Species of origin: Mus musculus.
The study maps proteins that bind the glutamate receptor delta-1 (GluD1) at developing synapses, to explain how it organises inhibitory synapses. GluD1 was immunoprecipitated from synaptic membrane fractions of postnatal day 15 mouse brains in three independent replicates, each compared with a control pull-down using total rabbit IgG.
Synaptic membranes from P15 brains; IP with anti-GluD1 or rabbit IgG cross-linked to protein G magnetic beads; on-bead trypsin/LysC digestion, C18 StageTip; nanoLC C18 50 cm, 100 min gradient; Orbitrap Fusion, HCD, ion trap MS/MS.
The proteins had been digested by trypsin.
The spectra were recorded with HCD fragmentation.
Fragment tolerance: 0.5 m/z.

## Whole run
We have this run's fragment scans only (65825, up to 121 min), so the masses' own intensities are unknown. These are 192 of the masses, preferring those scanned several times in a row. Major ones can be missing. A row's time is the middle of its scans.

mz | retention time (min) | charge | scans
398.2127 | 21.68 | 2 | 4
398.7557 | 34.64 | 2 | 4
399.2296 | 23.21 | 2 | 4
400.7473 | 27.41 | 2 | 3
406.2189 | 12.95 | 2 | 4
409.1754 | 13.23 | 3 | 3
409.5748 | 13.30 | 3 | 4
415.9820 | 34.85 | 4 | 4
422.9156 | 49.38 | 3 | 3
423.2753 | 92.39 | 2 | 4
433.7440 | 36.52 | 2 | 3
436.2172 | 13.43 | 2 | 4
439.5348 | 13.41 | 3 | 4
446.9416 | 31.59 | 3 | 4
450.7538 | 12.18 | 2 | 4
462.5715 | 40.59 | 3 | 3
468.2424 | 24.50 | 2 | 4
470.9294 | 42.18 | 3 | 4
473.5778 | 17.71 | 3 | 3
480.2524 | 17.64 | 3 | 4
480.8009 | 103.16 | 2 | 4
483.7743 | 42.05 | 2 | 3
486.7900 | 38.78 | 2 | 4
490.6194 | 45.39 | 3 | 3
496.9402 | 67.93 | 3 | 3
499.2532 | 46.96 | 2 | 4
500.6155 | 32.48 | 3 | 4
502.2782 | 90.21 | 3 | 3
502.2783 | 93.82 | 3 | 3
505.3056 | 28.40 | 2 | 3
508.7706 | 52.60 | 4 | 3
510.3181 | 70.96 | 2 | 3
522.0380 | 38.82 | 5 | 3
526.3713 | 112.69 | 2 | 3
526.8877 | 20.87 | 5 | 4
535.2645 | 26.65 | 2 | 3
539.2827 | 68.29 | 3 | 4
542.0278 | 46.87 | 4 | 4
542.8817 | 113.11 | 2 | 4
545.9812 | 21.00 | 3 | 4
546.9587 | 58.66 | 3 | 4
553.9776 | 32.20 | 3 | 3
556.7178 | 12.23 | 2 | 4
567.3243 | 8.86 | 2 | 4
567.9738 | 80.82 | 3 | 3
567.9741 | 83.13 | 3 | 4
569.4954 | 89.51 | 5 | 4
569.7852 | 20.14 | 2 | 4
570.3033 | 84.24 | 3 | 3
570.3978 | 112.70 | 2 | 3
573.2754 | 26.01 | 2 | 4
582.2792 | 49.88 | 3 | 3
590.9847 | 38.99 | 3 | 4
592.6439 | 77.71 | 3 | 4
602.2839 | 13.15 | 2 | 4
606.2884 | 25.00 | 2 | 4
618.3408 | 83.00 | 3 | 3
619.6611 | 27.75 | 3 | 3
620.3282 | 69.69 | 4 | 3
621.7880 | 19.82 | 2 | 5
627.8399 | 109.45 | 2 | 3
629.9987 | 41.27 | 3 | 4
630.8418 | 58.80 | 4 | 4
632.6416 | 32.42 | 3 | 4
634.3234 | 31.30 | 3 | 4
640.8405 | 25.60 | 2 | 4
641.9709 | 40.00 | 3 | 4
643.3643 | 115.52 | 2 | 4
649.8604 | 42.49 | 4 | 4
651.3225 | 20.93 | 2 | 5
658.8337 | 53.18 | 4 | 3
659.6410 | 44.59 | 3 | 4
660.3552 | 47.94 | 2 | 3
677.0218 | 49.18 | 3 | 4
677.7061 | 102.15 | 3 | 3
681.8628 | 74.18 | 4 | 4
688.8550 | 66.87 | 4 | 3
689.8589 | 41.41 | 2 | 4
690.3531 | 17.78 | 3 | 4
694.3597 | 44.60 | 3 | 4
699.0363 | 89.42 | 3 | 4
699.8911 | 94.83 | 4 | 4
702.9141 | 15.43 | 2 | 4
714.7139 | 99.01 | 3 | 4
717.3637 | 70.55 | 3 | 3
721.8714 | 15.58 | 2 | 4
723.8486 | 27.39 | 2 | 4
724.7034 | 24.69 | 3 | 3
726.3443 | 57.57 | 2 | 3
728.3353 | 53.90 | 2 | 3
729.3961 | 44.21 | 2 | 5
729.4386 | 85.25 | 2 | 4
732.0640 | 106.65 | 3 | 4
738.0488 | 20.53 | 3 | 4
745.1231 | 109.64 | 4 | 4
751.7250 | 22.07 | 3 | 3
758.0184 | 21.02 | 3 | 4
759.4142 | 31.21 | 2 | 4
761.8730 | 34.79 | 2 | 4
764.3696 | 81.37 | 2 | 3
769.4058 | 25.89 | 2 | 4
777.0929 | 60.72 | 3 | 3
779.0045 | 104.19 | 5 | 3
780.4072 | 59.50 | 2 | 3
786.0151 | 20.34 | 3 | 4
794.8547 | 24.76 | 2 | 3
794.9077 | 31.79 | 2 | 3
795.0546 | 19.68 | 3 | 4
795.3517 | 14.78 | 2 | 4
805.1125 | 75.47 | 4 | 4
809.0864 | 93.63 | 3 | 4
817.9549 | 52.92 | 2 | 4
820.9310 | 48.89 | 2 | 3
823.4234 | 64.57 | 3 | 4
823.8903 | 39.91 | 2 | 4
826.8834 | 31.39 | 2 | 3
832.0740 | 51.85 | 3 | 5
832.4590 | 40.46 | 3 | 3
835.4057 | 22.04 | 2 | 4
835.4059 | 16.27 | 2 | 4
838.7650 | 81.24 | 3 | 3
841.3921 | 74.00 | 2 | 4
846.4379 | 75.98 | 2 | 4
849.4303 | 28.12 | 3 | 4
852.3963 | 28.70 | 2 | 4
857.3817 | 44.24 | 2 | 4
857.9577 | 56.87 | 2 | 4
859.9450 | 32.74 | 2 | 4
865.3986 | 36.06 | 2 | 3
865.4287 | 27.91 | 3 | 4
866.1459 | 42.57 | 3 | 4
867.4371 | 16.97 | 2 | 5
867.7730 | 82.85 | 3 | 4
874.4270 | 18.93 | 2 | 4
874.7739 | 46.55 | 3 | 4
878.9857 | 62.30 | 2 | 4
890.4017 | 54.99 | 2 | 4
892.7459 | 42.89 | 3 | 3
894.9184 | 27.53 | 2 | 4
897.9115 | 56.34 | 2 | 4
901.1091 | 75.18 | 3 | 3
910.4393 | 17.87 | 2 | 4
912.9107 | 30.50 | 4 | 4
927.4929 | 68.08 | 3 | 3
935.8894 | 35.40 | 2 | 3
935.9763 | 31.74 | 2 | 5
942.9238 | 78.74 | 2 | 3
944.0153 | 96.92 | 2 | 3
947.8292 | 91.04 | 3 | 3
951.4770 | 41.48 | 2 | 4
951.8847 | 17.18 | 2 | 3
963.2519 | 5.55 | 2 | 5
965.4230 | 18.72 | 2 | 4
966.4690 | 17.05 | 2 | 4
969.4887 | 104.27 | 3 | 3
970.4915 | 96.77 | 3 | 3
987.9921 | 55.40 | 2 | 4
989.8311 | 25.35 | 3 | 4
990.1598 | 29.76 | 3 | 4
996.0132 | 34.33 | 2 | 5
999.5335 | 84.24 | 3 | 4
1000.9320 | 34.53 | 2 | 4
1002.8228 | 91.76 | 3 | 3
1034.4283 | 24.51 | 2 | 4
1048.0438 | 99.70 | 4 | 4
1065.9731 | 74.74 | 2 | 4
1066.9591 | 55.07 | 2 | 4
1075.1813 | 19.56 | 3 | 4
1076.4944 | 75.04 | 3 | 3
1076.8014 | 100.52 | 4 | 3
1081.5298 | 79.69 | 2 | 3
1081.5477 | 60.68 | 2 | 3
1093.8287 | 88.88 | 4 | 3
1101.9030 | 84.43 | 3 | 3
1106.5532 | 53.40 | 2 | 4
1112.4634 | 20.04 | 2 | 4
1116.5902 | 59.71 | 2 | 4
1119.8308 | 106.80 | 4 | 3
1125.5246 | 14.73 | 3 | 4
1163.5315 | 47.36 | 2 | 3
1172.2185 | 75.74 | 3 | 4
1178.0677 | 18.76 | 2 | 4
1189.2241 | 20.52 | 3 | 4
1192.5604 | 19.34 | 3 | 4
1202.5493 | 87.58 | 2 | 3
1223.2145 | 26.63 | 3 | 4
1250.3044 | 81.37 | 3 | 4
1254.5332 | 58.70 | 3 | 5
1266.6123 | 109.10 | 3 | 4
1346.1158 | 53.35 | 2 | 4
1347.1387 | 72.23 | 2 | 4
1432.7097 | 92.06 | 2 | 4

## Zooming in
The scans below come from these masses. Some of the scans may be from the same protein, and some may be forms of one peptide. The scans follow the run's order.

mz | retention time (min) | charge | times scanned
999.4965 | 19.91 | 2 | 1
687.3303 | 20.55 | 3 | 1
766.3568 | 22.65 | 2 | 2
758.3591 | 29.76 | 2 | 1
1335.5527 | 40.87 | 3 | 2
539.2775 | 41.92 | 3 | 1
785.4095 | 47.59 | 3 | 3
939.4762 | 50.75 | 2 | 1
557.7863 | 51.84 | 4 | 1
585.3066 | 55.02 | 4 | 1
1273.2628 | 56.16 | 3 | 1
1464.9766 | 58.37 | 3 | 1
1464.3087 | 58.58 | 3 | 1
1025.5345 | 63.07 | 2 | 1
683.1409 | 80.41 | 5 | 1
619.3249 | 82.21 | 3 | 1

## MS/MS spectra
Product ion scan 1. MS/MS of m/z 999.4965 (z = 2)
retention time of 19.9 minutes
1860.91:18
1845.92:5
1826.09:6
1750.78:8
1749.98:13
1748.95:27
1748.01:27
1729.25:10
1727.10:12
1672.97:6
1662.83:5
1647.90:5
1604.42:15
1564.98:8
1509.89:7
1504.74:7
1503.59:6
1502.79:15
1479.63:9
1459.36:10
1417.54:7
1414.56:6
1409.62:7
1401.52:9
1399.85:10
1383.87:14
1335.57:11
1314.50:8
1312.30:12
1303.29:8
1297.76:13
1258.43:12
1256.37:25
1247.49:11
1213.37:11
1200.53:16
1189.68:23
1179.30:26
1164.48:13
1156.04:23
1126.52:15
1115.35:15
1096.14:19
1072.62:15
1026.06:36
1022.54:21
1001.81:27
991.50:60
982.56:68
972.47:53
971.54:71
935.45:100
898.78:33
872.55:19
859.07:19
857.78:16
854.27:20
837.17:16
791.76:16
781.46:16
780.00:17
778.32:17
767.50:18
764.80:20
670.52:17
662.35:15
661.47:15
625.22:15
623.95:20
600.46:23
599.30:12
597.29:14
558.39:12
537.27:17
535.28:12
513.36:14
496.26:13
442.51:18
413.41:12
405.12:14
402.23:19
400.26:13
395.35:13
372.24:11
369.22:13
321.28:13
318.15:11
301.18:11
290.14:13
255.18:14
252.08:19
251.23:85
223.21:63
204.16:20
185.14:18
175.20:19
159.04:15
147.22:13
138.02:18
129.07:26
Assignment: HLGSTSSQVEEGSVSAGLPR, very strong
Source protein: Rho guanine nucleotide exchange factor 18 (Arhgef18, Q6P9R4)
Peak assignments: {"175.20": "y_1", "223.21": "a_2", "251.23": "b_2", "255.18": "y_2-NH3", "290.14": "b_3-H2O", "395.35": "b_4", "442.51": "y_4", "496.26": "b_5", "513.36": "y_5", "600.46": "y_6", "670.52": "b_7", "781.46": "b_8-NH3", "1200.53": "y_12", "1502.79": "y_15", "1672.97": "y_17-H2O", "1748.01": "y_18", "1748.95": "y_18 M+1", "1860.91": "y_19"}

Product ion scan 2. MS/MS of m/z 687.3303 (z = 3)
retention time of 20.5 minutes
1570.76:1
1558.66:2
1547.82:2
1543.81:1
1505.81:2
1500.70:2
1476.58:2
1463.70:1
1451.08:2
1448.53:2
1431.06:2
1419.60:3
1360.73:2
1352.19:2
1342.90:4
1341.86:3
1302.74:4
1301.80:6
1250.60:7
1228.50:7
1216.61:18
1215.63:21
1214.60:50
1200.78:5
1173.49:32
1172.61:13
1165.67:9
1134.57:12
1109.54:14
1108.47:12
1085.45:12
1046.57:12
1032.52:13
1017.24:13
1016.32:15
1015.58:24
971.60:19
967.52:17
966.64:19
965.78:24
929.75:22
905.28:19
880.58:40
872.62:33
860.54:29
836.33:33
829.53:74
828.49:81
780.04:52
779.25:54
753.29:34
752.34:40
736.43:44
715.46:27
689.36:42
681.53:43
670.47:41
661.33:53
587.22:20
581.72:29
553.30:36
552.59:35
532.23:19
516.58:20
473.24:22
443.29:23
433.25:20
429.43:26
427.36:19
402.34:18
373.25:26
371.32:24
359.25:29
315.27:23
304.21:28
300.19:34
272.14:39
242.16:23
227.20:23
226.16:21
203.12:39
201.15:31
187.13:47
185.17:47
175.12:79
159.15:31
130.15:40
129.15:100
Assignment: EGMSPSEKPAWAKEVEER, very strong
Source protein: Traf2 and NCK-interacting protein kinase (Tnik, P83510)
Peak assignments: {"159.15": "imm. W", "175.12": "y_1", "187.13": "b_2", "300.19": "b_3-H2O", "304.21": "y_2", "373.25": "y_9³⁺", "433.25": "y_3", "532.23": "y_4", "552.59": "y_14³⁺", "581.72": "y_15³⁺", "661.33": "y_5", "681.53": "p-H2O³⁺", "736.43": "y_12²⁺", "828.49": "y_14²⁺", "860.54": "y_7", "965.78": "y_17²⁺", "1046.57": "y_8", "1200.78": "b_11", "1214.60": "y_10", "1215.63": "y_10 M+1", "1342.90": "y_11", "1500.70": "a_14", "1558.66": "y_13"}

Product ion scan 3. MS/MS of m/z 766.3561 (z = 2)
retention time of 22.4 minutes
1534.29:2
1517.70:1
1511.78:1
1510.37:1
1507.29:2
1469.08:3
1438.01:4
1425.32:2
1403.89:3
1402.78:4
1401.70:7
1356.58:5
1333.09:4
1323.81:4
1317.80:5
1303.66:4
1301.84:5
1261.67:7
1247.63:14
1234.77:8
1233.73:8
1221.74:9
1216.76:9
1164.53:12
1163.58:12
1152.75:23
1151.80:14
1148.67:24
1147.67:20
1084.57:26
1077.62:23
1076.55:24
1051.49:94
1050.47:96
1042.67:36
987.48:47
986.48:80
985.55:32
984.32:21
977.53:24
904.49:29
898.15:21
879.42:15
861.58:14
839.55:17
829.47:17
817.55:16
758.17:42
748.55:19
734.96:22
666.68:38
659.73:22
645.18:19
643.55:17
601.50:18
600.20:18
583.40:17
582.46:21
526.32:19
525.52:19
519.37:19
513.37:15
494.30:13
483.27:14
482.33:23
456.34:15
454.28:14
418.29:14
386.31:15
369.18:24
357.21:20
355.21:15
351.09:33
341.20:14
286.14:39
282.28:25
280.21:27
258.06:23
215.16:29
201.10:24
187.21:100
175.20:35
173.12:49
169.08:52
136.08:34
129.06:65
Assignment: EAPALPNETAM(+15.99)SER, very strong
Source protein: Glutamate receptor, ionotropic, delta 2 (Grid2, A0A1B0GRX8)
Peak assignments: {"173.12": "a_2", "175.20": "y_1", "201.10": "b_2", "280.21": "b_3-H2O", "286.14": "y_2-H2O", "341.20": "a_4", "351.09": "b_4-H2O", "369.18": "b_4", "454.28": "a_5", "482.33": "b_5", "582.46": "y_10²⁺", "666.68": "y_12²⁺", "758.17": "p-NH3²⁺", "839.55": "y_7", "977.53": "b_10-NH3", "1050.47": "y_9", "1163.58": "y_10", "1234.77": "y_11"}

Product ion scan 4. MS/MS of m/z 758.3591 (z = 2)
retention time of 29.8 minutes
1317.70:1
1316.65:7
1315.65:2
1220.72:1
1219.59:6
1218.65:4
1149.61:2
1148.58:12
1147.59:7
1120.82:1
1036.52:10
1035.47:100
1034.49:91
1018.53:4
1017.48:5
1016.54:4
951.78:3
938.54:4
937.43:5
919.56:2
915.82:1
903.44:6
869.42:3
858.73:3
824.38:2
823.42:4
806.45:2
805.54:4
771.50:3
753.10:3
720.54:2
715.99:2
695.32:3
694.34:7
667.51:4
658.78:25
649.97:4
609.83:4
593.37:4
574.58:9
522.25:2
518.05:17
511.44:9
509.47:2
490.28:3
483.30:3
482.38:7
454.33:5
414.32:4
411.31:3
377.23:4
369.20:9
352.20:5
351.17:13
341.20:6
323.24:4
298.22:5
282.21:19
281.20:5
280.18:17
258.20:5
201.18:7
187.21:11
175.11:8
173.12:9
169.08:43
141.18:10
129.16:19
Relative to scan 3, this peptide measures about 15.99 Da lighter. Recurring here: scan 3's b_2, b_4, b_5 and y_1. Moved by the same mass, divided by the ion's charge: scan 3's y_7 to 823.42, y_9 to 1034.49, y_10 to 1147.59, y_10²⁺ to 574.58, y_11 to 1218.65.
Assignment: EAPALPNETAMSER, very strong
Source protein: Glutamate receptor, ionotropic, delta 2 (Grid2, A0A1B0GRX8)
Peak assignments: {"173.12": "a_2", "175.11": "y_1", "201.18": "b_2", "280.18": "b_3-H2O", "298.22": "b_3", "341.20": "a_4", "351.17": "b_4-H2O", "369.20": "b_4", "454.33": "a_5", "482.38": "b_5", "518.05": "y_9²⁺", "522.25": "y_4", "574.58": "y_10²⁺", "593.37": "y_5", "609.83": "y_11²⁺", "658.78": "y_12²⁺", "694.34": "y_6", "695.32": "y_6 M+1", "823.42": "y_7", "824.38": "y_7 M+1", "937.43": "y_8", "1016.54": "y_9-H2O", "1017.48": "y_9-NH3", "1018.53": "y_9-NH3 M+1", "1034.49": "y_9", "1147.59": "y_10", "1218.65": "y_11", "1315.65": "y_12"}

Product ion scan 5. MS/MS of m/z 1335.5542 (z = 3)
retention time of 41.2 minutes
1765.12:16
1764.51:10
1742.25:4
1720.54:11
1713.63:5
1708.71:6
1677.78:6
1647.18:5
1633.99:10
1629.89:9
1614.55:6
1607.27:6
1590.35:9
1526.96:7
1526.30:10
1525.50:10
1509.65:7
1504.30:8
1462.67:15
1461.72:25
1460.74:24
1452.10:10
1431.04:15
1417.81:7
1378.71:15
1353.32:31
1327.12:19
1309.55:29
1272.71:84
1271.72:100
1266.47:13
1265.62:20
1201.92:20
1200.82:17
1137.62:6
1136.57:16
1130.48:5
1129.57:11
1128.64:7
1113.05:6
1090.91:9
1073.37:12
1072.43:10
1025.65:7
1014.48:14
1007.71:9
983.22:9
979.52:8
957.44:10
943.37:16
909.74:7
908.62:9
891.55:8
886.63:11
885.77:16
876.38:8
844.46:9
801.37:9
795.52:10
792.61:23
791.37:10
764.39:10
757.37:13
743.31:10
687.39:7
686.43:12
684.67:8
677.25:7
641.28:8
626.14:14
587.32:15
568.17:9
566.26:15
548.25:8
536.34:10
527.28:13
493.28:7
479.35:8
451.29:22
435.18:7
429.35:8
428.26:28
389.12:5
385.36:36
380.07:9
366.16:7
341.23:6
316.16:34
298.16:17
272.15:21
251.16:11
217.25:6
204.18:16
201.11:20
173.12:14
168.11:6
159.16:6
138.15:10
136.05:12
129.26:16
Assignment: VTDYSSSSEESESSEEEEEDGESETHDGTVAVSDIPR, very strong
Source protein: Traf2 and NCK-interacting protein kinase (Tnik, P83510)
Peak assignments: {"136.05": "imm. Y", "173.12": "a_2", "201.11": "b_2", "272.15": "y_2", "298.16": "b_3-H2O", "316.16": "b_3", "385.36": "y_3", "479.35": "b_4 or y_9²⁺", "548.25": "b_5-H2O", "566.26": "b_5", "587.32": "y_5", "684.67": "y_13²⁺", "686.43": "y_6", "757.37": "y_7", "792.61": "y_15²⁺", "801.37": "y_22³⁺", "943.37": "y_18²⁺", "957.44": "y_9", "1007.71": "y_19²⁺", "1014.48": "y_10", "1072.43": "y_20²⁺", "1129.57": "y_11", "1130.48": "y_11 M+1", "1136.57": "y_21²⁺", "1200.82": "y_22²⁺", "1265.62": "y_23²⁺", "1309.55": "y_24²⁺", "1460.74": "y_27²⁺", "1525.50": "y_28²⁺", "1720.54": "y_32²⁺"}

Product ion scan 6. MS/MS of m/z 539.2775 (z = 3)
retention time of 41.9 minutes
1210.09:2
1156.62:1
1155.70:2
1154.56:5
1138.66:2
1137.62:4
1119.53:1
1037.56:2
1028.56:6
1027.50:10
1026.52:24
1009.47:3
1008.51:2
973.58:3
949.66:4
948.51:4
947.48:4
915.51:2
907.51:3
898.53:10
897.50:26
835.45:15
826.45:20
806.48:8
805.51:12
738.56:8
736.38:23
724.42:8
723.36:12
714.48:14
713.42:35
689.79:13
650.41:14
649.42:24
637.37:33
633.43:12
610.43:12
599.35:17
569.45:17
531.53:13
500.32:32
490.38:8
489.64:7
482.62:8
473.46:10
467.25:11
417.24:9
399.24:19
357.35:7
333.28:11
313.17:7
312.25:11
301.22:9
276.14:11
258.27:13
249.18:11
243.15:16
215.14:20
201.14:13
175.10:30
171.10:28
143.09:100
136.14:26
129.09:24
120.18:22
Assignment: GLSGFQEALNVTSHR, very strong
Source protein: Traf2 and NCK-interacting protein kinase (Tnik, P83510)
Peak assignments: {"120.18": "imm. F", "143.09": "a_2", "171.10": "b_2", "175.10": "y_1", "258.27": "b_3", "312.25": "y_2", "357.35": "y_6²⁺", "399.24": "y_3", "482.62": "y_13³⁺", "500.32": "y_4", "599.35": "y_5", "713.42": "y_6", "714.48": "y_6 M+1", "723.36": "y_13²⁺", "826.45": "y_7", "897.50": "y_8", "898.53": "y_8 M+1", "1008.51": "y_9-H2O", "1009.47": "y_9-NH3", "1026.52": "y_9", "1027.50": "y_9 M+1", "1137.62": "y_10-NH3", "1138.66": "y_10-NH3 M+1", "1154.56": "y_10", "1155.70": "y_10 M+1"}

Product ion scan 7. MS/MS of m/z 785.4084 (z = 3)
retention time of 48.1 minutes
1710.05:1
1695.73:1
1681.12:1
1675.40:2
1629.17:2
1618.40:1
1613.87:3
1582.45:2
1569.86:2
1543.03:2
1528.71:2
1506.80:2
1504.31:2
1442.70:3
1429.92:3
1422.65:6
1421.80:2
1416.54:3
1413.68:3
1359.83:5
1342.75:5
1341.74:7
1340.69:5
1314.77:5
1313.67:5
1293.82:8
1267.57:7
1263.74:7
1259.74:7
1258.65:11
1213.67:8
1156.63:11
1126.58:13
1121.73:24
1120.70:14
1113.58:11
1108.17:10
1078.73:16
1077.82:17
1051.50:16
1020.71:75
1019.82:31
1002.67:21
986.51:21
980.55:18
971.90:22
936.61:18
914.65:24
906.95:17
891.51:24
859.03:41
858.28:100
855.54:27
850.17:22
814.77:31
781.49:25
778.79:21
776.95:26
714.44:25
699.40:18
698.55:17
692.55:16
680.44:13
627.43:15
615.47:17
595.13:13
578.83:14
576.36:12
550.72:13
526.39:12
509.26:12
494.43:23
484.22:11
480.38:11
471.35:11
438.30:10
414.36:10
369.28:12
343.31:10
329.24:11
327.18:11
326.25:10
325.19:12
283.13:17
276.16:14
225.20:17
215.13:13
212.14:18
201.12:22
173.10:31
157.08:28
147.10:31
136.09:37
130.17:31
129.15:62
Assignment: ISDPNLPPRSESFSISGVQPAR, very strong
Source protein: Traf2 and NCK-interacting protein kinase (Tnik, P83510)
Peak assignments: {"157.08": "y_1-H2O", "173.10": "a_2", "201.12": "b_2", "325.19": "y_3-H2O", "343.31": "y_3", "414.36": "y_8²⁺", "471.35": "y_4", "509.26": "b_5-H2O", "595.13": "b_11-H2O²⁺", "627.43": "y_6", "714.44": "y_7", "855.54": "b_16-H2O²⁺", "858.28": "y_16²⁺", "914.65": "y_9 or y_17²⁺", "971.90": "y_18²⁺", "1019.82": "y_19²⁺", "1077.82": "y_20²⁺", "1293.82": "b_12", "1422.65": "b_13-H2O"}

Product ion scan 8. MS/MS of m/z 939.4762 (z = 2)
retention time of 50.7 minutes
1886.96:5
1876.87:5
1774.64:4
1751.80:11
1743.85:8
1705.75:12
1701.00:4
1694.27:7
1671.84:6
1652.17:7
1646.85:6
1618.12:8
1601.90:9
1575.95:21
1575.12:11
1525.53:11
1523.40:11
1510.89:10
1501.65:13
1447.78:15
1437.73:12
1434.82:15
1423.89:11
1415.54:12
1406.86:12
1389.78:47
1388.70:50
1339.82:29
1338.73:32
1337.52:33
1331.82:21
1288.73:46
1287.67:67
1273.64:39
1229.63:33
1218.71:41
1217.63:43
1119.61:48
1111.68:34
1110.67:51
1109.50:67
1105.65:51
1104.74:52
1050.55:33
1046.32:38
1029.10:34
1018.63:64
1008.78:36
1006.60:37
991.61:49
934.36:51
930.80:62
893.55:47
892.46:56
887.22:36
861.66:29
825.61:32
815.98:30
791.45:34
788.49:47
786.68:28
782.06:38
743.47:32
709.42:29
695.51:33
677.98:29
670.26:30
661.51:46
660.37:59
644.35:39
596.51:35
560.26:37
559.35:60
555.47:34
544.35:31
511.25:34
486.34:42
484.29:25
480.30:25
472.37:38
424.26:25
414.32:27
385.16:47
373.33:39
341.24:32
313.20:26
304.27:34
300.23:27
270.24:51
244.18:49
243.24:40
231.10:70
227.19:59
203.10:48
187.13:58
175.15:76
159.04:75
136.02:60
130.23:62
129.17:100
Assignment: TAMWGNLLVTADNSKEK, very strong
Source protein: Sodium-driven chloride bicarbonate exchanger (Slc4a10, Q5DTL9)
Peak assignments: {"129.17": "y_1-H2O", "159.04": "imm. W", "304.27": "b_3", "644.35": "b_6-NH3", "791.45": "y_7", "892.46": "y_8", "930.80": "p-H2O²⁺", "991.61": "y_9", "1104.74": "y_10", "1217.63": "y_11", "1218.71": "y_11 M+1", "1273.64": "b_12", "1331.82": "y_12", "1388.70": "y_13", "1389.78": "y_13 M+1", "1575.12": "y_14", "1705.75": "y_15"}

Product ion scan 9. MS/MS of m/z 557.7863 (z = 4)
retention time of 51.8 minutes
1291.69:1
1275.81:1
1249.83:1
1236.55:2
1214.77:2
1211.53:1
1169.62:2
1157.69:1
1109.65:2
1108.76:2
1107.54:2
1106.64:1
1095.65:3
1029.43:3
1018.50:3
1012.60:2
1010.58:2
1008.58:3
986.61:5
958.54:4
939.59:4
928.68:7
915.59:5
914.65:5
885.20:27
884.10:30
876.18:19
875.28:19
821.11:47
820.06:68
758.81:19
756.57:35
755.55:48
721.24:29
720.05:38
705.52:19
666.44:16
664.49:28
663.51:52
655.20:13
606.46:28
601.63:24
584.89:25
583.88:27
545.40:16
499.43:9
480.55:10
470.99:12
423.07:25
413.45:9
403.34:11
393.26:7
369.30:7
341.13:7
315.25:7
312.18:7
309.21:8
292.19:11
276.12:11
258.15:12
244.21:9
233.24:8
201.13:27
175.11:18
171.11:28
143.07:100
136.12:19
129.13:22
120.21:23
Against scan 6, this peptide measures about 612.31 Da heavier. The peaks in common include that scan's b_2, b_3 and y_1. Moved by the same mass, divided by the ion's charge: that scan's y_6²⁺ to 663.51 (y_11²⁺ here), y_13²⁺ to 1029.43 (y_18²⁺ here).
Assignment: GLSGFQEALNVTSHRVEMPR, very strong
Source protein: Traf2 and NCK-interacting protein kinase (Tnik, P83510)
Peak assignments: {"120.21": "imm. F", "143.07": "a_2", "171.11": "b_2", "175.11": "y_1", "258.15": "b_3", "315.25": "b_4", "403.34": "y_3", "480.55": "y_12³⁺", "606.46": "y_10²⁺", "663.51": "y_11²⁺", "720.05": "y_12²⁺", "755.55": "y_13²⁺", "820.06": "y_14²⁺", "884.10": "y_15²⁺", "1018.50": "b_19-H2O²⁺", "1029.43": "y_18²⁺", "1095.65": "y_9-NH3"}

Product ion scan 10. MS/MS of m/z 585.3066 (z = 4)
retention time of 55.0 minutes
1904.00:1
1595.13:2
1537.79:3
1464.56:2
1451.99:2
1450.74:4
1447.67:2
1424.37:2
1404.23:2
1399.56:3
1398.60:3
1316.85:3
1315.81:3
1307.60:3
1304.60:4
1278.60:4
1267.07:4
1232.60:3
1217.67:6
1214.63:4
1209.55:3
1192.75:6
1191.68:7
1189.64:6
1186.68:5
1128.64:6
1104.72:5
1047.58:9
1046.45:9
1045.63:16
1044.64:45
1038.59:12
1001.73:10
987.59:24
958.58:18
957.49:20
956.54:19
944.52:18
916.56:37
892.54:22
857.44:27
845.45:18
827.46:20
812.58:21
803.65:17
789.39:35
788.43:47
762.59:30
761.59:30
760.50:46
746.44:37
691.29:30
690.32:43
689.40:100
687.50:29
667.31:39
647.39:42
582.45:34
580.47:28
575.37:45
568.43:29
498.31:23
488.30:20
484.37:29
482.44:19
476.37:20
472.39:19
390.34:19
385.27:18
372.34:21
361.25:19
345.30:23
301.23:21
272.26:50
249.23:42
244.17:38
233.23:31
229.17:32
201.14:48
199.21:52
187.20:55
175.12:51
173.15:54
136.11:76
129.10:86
Assignment: MRTSVNVVGDSFGAGIVYHLSK with an M+1 precursor, very strong
Source protein: Excitatory amino acid transporter 2 (Slc1a2, P43006)
Peak assignments: {"129.10": "y_1-H2O", "136.11": "imm. Y", "345.30": "b_6²⁺", "361.25": "a_3", "476.37": "b_4", "484.37": "y_4", "575.37": "b_5", "647.39": "y_5", "689.40": "b_6", "690.32": "b_6 M+1", "746.44": "y_6", "788.43": "b_7", "916.56": "y_8", "944.52": "b_9", "987.59": "y_9", "1044.64": "y_10", "1045.63": "y_10 M+1", "1128.64": "b_11-H2O", "1191.68": "y_11", "1192.75": "y_11 M+1", "1278.60": "y_12", "1450.74": "y_14"}

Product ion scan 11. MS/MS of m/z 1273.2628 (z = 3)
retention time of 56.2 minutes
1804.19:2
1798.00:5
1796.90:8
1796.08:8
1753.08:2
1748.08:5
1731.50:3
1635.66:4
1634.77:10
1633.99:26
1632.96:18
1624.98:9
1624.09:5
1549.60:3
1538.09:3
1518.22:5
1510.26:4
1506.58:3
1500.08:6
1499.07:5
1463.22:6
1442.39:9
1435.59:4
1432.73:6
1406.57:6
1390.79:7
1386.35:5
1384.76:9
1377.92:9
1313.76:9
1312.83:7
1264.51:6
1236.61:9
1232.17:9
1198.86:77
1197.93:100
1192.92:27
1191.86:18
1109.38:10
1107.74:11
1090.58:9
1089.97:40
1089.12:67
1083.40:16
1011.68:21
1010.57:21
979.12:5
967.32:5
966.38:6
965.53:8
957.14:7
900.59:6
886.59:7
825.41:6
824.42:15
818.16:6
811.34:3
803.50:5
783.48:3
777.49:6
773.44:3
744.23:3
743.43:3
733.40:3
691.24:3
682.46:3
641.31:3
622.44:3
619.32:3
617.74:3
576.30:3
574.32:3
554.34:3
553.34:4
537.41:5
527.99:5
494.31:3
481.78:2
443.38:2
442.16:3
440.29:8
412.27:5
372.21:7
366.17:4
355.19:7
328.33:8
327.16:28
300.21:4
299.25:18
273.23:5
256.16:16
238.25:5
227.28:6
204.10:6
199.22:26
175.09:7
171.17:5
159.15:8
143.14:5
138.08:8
Assignment: LIPTGAPGNNEQYNMGMVGTHGLETSHADTFGGSISR with an M+1 precursor, weak / LIPTGAPGNNEQYN(+0.98)MGMVGTHGLETSHADTFGGSISR, very weak
Source protein: Traf2 and NCK-interacting protein kinase (Tnik, P83510), if the peptide is right
Peak assignments, taking the likeliest candidate: {"175.09": "y_1", "199.22": "a_2", "227.28": "b_2", "553.34": "b_6", "574.32": "y_11²⁺", "576.30": "y_6", "803.50": "b_9-H2O", "824.42": "y_8", "825.41": "y_8 M+1", "965.53": "y_19²⁺", "1010.57": "y_10", "1089.12": "y_31³⁺", "1109.38": "y_22²⁺", "1197.93": "y_35³⁺", "1632.96": "y_31²⁺", "1796.08": "y_35²⁺"}

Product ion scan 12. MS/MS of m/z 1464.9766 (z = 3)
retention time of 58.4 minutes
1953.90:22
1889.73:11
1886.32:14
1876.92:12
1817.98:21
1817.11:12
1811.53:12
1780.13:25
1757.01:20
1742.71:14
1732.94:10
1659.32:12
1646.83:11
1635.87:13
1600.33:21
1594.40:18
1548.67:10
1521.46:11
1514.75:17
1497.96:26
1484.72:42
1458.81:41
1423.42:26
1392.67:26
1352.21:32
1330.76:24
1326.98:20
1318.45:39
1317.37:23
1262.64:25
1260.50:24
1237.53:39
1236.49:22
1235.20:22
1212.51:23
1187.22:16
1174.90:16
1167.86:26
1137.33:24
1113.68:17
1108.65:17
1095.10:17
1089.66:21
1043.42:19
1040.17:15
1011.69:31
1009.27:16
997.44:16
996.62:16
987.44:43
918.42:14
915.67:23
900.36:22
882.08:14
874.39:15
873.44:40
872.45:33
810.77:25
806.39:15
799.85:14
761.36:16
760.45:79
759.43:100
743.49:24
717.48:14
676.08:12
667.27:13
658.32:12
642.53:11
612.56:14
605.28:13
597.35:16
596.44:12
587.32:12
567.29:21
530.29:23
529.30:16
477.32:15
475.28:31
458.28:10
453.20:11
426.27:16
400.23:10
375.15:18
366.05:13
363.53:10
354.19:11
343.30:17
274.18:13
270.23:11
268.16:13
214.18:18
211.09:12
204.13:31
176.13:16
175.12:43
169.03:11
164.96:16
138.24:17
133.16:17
Assignment: RGEKDETEYEYSGSEEEEEENDSGEPSSILN(+0.98)LPGESTLR with an M+1 precursor, moderate / RGEKDETEYEYSGSEEEEEENDSGEPSSILNLPGESTLR with an M+2 precursor, very weak
Source protein: Traf2 and NCK-interacting protein kinase (Tnik, P83510)
Peak assignments, taking the likeliest candidate: {"175.12": "y_1", "214.18": "b_2", "343.30": "b_3", "453.20": "b_4-H2O", "458.28": "y_4-H2O", "587.32": "y_5-H2O", "605.28": "y_5", "759.43": "y_7", "872.45": "y_8", "987.44": "y_9", "1237.53": "b_10", "1260.50": "b_21²⁺", "1318.45": "b_22²⁺", "1458.81": "p-H2O³⁺", "1484.72": "y_14", "1646.83": "b_29²⁺", "1742.71": "b_15-H2O", "1817.11": "b_32²⁺", "1889.73": "b_16"}

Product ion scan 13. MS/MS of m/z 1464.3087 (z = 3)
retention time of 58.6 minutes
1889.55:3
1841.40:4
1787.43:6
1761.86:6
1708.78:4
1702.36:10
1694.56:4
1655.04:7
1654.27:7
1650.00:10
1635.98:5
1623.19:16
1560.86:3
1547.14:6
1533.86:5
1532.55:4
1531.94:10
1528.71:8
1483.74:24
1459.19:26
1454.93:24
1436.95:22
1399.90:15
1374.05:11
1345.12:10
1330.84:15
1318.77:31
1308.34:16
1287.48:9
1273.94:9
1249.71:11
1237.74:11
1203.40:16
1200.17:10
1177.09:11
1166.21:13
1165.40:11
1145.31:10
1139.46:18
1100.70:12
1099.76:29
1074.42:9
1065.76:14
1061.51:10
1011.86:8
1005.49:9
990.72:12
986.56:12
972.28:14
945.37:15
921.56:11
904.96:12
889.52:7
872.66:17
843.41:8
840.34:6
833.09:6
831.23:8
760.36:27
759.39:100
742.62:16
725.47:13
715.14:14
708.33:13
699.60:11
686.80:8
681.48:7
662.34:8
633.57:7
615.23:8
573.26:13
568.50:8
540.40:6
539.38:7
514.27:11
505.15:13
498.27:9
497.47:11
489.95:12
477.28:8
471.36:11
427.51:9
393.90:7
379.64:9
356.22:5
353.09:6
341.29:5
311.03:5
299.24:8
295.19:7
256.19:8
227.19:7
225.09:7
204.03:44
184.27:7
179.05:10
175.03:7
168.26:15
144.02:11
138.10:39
Assignment: RGEKDETEYEYSGSEEEEEENDSGEPSSILNLPGESTLR, strong
Source protein: Traf2 and NCK-interacting protein kinase (Tnik, P83510)
Peak assignments: {"175.03": "y_1", "471.36": "b_4", "662.34": "y_6", "715.14": "b_6", "742.62": "y_14²⁺", "759.39": "y_7", "760.36": "y_7 M+1", "872.66": "y_8", "945.37": "b_8", "986.56": "y_9", "1074.42": "b_18²⁺", "1099.76": "y_10", "1100.70": "y_10 M+1", "1203.40": "b_20²⁺", "1454.93": "b_25²⁺", "1483.74": "y_14", "1889.55": "b_16"}

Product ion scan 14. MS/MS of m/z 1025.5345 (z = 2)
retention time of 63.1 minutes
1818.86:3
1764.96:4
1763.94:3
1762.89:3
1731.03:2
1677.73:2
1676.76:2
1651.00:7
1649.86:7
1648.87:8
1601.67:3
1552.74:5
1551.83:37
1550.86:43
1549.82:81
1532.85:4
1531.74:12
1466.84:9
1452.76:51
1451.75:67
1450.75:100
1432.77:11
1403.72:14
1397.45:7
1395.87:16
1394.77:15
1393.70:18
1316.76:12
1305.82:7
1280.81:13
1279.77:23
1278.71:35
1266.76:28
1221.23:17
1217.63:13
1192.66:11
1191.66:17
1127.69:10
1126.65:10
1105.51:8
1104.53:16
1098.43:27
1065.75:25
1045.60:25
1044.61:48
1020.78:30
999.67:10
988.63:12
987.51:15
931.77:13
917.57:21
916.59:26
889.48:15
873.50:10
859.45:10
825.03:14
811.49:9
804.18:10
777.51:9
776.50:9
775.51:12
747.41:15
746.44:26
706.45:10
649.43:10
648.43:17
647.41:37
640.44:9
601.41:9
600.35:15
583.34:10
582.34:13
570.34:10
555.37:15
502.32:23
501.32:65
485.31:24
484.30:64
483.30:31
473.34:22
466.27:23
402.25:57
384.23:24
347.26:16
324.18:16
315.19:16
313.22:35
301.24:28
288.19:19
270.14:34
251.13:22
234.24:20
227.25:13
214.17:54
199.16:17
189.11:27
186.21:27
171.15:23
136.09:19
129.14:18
Assignment: TSVNVVGDSFGAGIVYHLSK, very strong
Source protein: Excitatory amino acid transporter 2 (Slc1a2, P43006)
Peak assignments: {"129.14": "y_1-H2O", "136.09": "imm. Y", "171.15": "b_2-H2O", "189.11": "b_2", "234.24": "y_2", "270.14": "b_3-H2O", "288.19": "b_3", "347.26": "y_3", "384.23": "b_4-H2O", "402.25": "b_4", "466.27": "y_4-H2O", "473.34": "a_5", "483.30": "b_5-H2O", "484.30": "y_4", "485.31": "y_4 M+1", "501.32": "b_5", "502.32": "b_5 M+1", "582.34": "b_6-H2O", "600.35": "b_6", "640.44": "b_7-NH3", "647.41": "y_5", "648.43": "y_5 M+1", "746.44": "y_6", "747.41": "y_6 M+1", "775.51": "y_15²⁺", "825.03": "y_16²⁺", "859.45": "b_9 or y_7", "916.59": "y_8", "931.77": "y_18²⁺", "987.51": "y_9", "988.63": "y_9 M+1", "1044.61": "y_10", "1045.60": "y_10 M+1", "1191.66": "y_11", "1192.66": "y_11 M+1", "1278.71": "y_12", "1279.77": "y_12 M+1", "1393.70": "y_13", "1394.77": "y_13 M+1", "1403.72": "b_15", "1432.77": "y_14-H2O", "1450.75": "y_14", "1451.75": "y_14 M+1", "1549.82": "y_15", "1550.86": "y_15 M+1", "1648.87": "y_16", "1649.86": "y_16 M+1", "1762.89": "y_17", "1763.94": "y_17 M+1"}

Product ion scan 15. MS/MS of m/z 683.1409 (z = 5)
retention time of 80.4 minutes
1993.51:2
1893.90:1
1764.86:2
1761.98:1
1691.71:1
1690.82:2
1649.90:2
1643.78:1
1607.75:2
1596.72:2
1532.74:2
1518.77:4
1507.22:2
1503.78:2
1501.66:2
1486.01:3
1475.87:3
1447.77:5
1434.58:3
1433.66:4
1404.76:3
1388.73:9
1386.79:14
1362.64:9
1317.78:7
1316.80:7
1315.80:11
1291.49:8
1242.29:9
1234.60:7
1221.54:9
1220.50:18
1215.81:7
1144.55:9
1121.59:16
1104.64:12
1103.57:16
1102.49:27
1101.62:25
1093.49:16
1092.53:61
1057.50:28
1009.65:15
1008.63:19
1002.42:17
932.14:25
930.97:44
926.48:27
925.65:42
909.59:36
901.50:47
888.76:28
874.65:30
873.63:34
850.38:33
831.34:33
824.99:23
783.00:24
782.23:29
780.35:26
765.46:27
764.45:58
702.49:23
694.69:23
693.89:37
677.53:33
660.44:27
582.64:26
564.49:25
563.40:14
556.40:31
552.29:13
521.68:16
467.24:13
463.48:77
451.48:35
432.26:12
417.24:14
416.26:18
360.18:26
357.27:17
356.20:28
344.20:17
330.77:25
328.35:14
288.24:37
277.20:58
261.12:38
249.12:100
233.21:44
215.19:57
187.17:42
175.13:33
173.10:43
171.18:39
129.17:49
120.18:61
Assignment: FEEDVEDGGERWSKPYVATLSLHSLFELR with an M+2 precursor, very strong
Source protein: Sodium-driven chloride bicarbonate exchanger (Slc4a10, Q5DTL9) (or a close relative)
Peak assignments: {"120.18": "imm. F", "175.13": "y_1", "249.12": "a_2", "261.12": "b_4²⁺", "277.20": "b_2", "288.24": "y_2", "417.24": "y_3", "451.48": "y_7²⁺", "564.49": "y_4", "660.44": "y_5-NH3", "677.53": "y_5", "693.89": "y_12²⁺", "764.45": "y_6", "765.46": "y_6 M+1", "824.99": "y_14²⁺", "873.63": "y_15²⁺", "901.50": "y_7", "930.97": "y_24³⁺", "1002.42": "y_26³⁺", "1101.62": "y_9", "1315.80": "y_11", "1316.80": "y_11 M+1", "1386.79": "y_12", "1486.01": "y_13", "1518.77": "b_13-H2O"}

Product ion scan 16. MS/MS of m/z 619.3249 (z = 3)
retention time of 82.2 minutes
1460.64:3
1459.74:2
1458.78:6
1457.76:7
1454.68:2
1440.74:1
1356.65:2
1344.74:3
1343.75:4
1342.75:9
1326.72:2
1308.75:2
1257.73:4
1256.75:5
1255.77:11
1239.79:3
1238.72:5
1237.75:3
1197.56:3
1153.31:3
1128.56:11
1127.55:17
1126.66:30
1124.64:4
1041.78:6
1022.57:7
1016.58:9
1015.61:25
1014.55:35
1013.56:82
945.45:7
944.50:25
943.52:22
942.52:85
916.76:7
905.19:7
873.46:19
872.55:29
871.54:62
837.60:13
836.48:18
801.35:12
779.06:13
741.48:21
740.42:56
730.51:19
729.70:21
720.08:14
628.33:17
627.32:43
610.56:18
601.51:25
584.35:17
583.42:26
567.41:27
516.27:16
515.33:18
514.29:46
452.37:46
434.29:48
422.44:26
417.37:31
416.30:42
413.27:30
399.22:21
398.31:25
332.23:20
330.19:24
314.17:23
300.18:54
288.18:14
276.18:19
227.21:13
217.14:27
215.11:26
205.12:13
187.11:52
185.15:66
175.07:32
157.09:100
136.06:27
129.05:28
Assignment: LADVDSELAAMLLTHTR, very strong
Source protein: Nephrocystin-4 (Nphp4, P59240)
Peak assignments: {"157.09": "y_1-H2O or a_2", "175.07": "y_1", "185.15": "b_2", "276.18": "y_2", "300.18": "b_3", "314.17": "y_5²⁺", "413.27": "y_3", "422.44": "b_8²⁺", "514.29": "y_4 or b_5", "627.32": "y_5", "729.70": "y_13²⁺", "740.42": "y_6", "741.48": "y_6 M+1", "779.06": "y_14²⁺", "836.48": "y_15²⁺", "871.54": "y_7", "872.55": "y_7 M+1", "942.52": "y_8", "943.52": "y_8 M+1", "1013.56": "y_9", "1014.55": "y_9 M+1", "1126.66": "y_10", "1127.55": "y_10 M+1", "1237.75": "y_11-H2O", "1238.72": "y_11-NH3", "1239.79": "y_11-NH3 M+1", "1255.77": "y_11", "1256.75": "y_11 M+1", "1342.75": "y_12 or b_13", "1457.76": "y_13", "1458.78": "y_13 M+1"}

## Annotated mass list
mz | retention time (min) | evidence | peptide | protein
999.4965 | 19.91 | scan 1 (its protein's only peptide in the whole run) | HLGSTSSQVEEGSVSAGLPR | Arhgef18 (rests on one peptide)
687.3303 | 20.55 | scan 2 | EGMSPSEKPAWAKEVEER | Tnik
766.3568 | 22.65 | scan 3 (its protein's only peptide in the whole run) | EAPALPNETAM(+15.99)SER | Grid2 (rests on one peptide)
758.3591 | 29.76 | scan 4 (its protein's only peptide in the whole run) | EAPALPNETAMSER | Grid2 (rests on one peptide)
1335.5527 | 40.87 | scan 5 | VTDYSSSSEESESSEEEEEDGESETHDGTVAVSDIPR | Tnik
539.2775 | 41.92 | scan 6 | GLSGFQEALNVTSHR | Tnik
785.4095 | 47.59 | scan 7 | ISDPNLPPRSESFSISGVQPAR | Tnik
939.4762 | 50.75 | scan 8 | TAMWGNLLVTADNSKEK | Slc4a10
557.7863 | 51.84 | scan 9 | GLSGFQEALNVTSHRVEMPR | Tnik
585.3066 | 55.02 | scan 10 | MRTSVNVVGDSFGAGIVYHLSK with an M+1 precursor | Slc1a2
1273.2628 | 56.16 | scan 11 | LIPTGAPGNNEQYNMGMVGTHGLETSHADTFGGSISR with an M+1 precursor (uncertain) | Tnik, if the peptide is right
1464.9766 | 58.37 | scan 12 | RGEKDETEYEYSGSEEEEEENDSGEPSSILN(+0.98)LPGESTLR with an M+1 precursor (uncertain) | Tnik
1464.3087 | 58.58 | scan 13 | RGEKDETEYEYSGSEEEEEENDSGEPSSILNLPGESTLR | Tnik
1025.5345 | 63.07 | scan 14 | TSVNVVGDSFGAGIVYHLSK | Slc1a2
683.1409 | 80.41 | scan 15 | FEEDVEDGGERWSKPYVATLSLHSLFELR with an M+2 precursor | Slc4a10 (or a close relative)
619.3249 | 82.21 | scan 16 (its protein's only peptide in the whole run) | LADVDSELAAMLLTHTR | Nphp4 (rests on one peptide)

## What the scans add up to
- Scans 2, 5, 6, 7, 9, 12 and 13: 6 peptides of Traf2 and NCK-interacting protein kinase (Tnik, P83510). These scans cover residues 313-351, 494-511, 530-551, 589-608 and 789-825 of its 1323 residues. Scan 11 may belong here too.
- Scans 8 and 15: 2 peptides of Sodium-driven chloride bicarbonate exchanger (Slc4a10, Q5DTL9). These scans cover residues 143-171 and 1091-1107 of its 1118 residues. 1 of the peptides could also come from a close relative.
- Scans 10 and 14: 2 peptides of Excitatory amino acid transporter 2 (Slc1a2, P43006). These scans cover residues 476-497 of its 572 residues.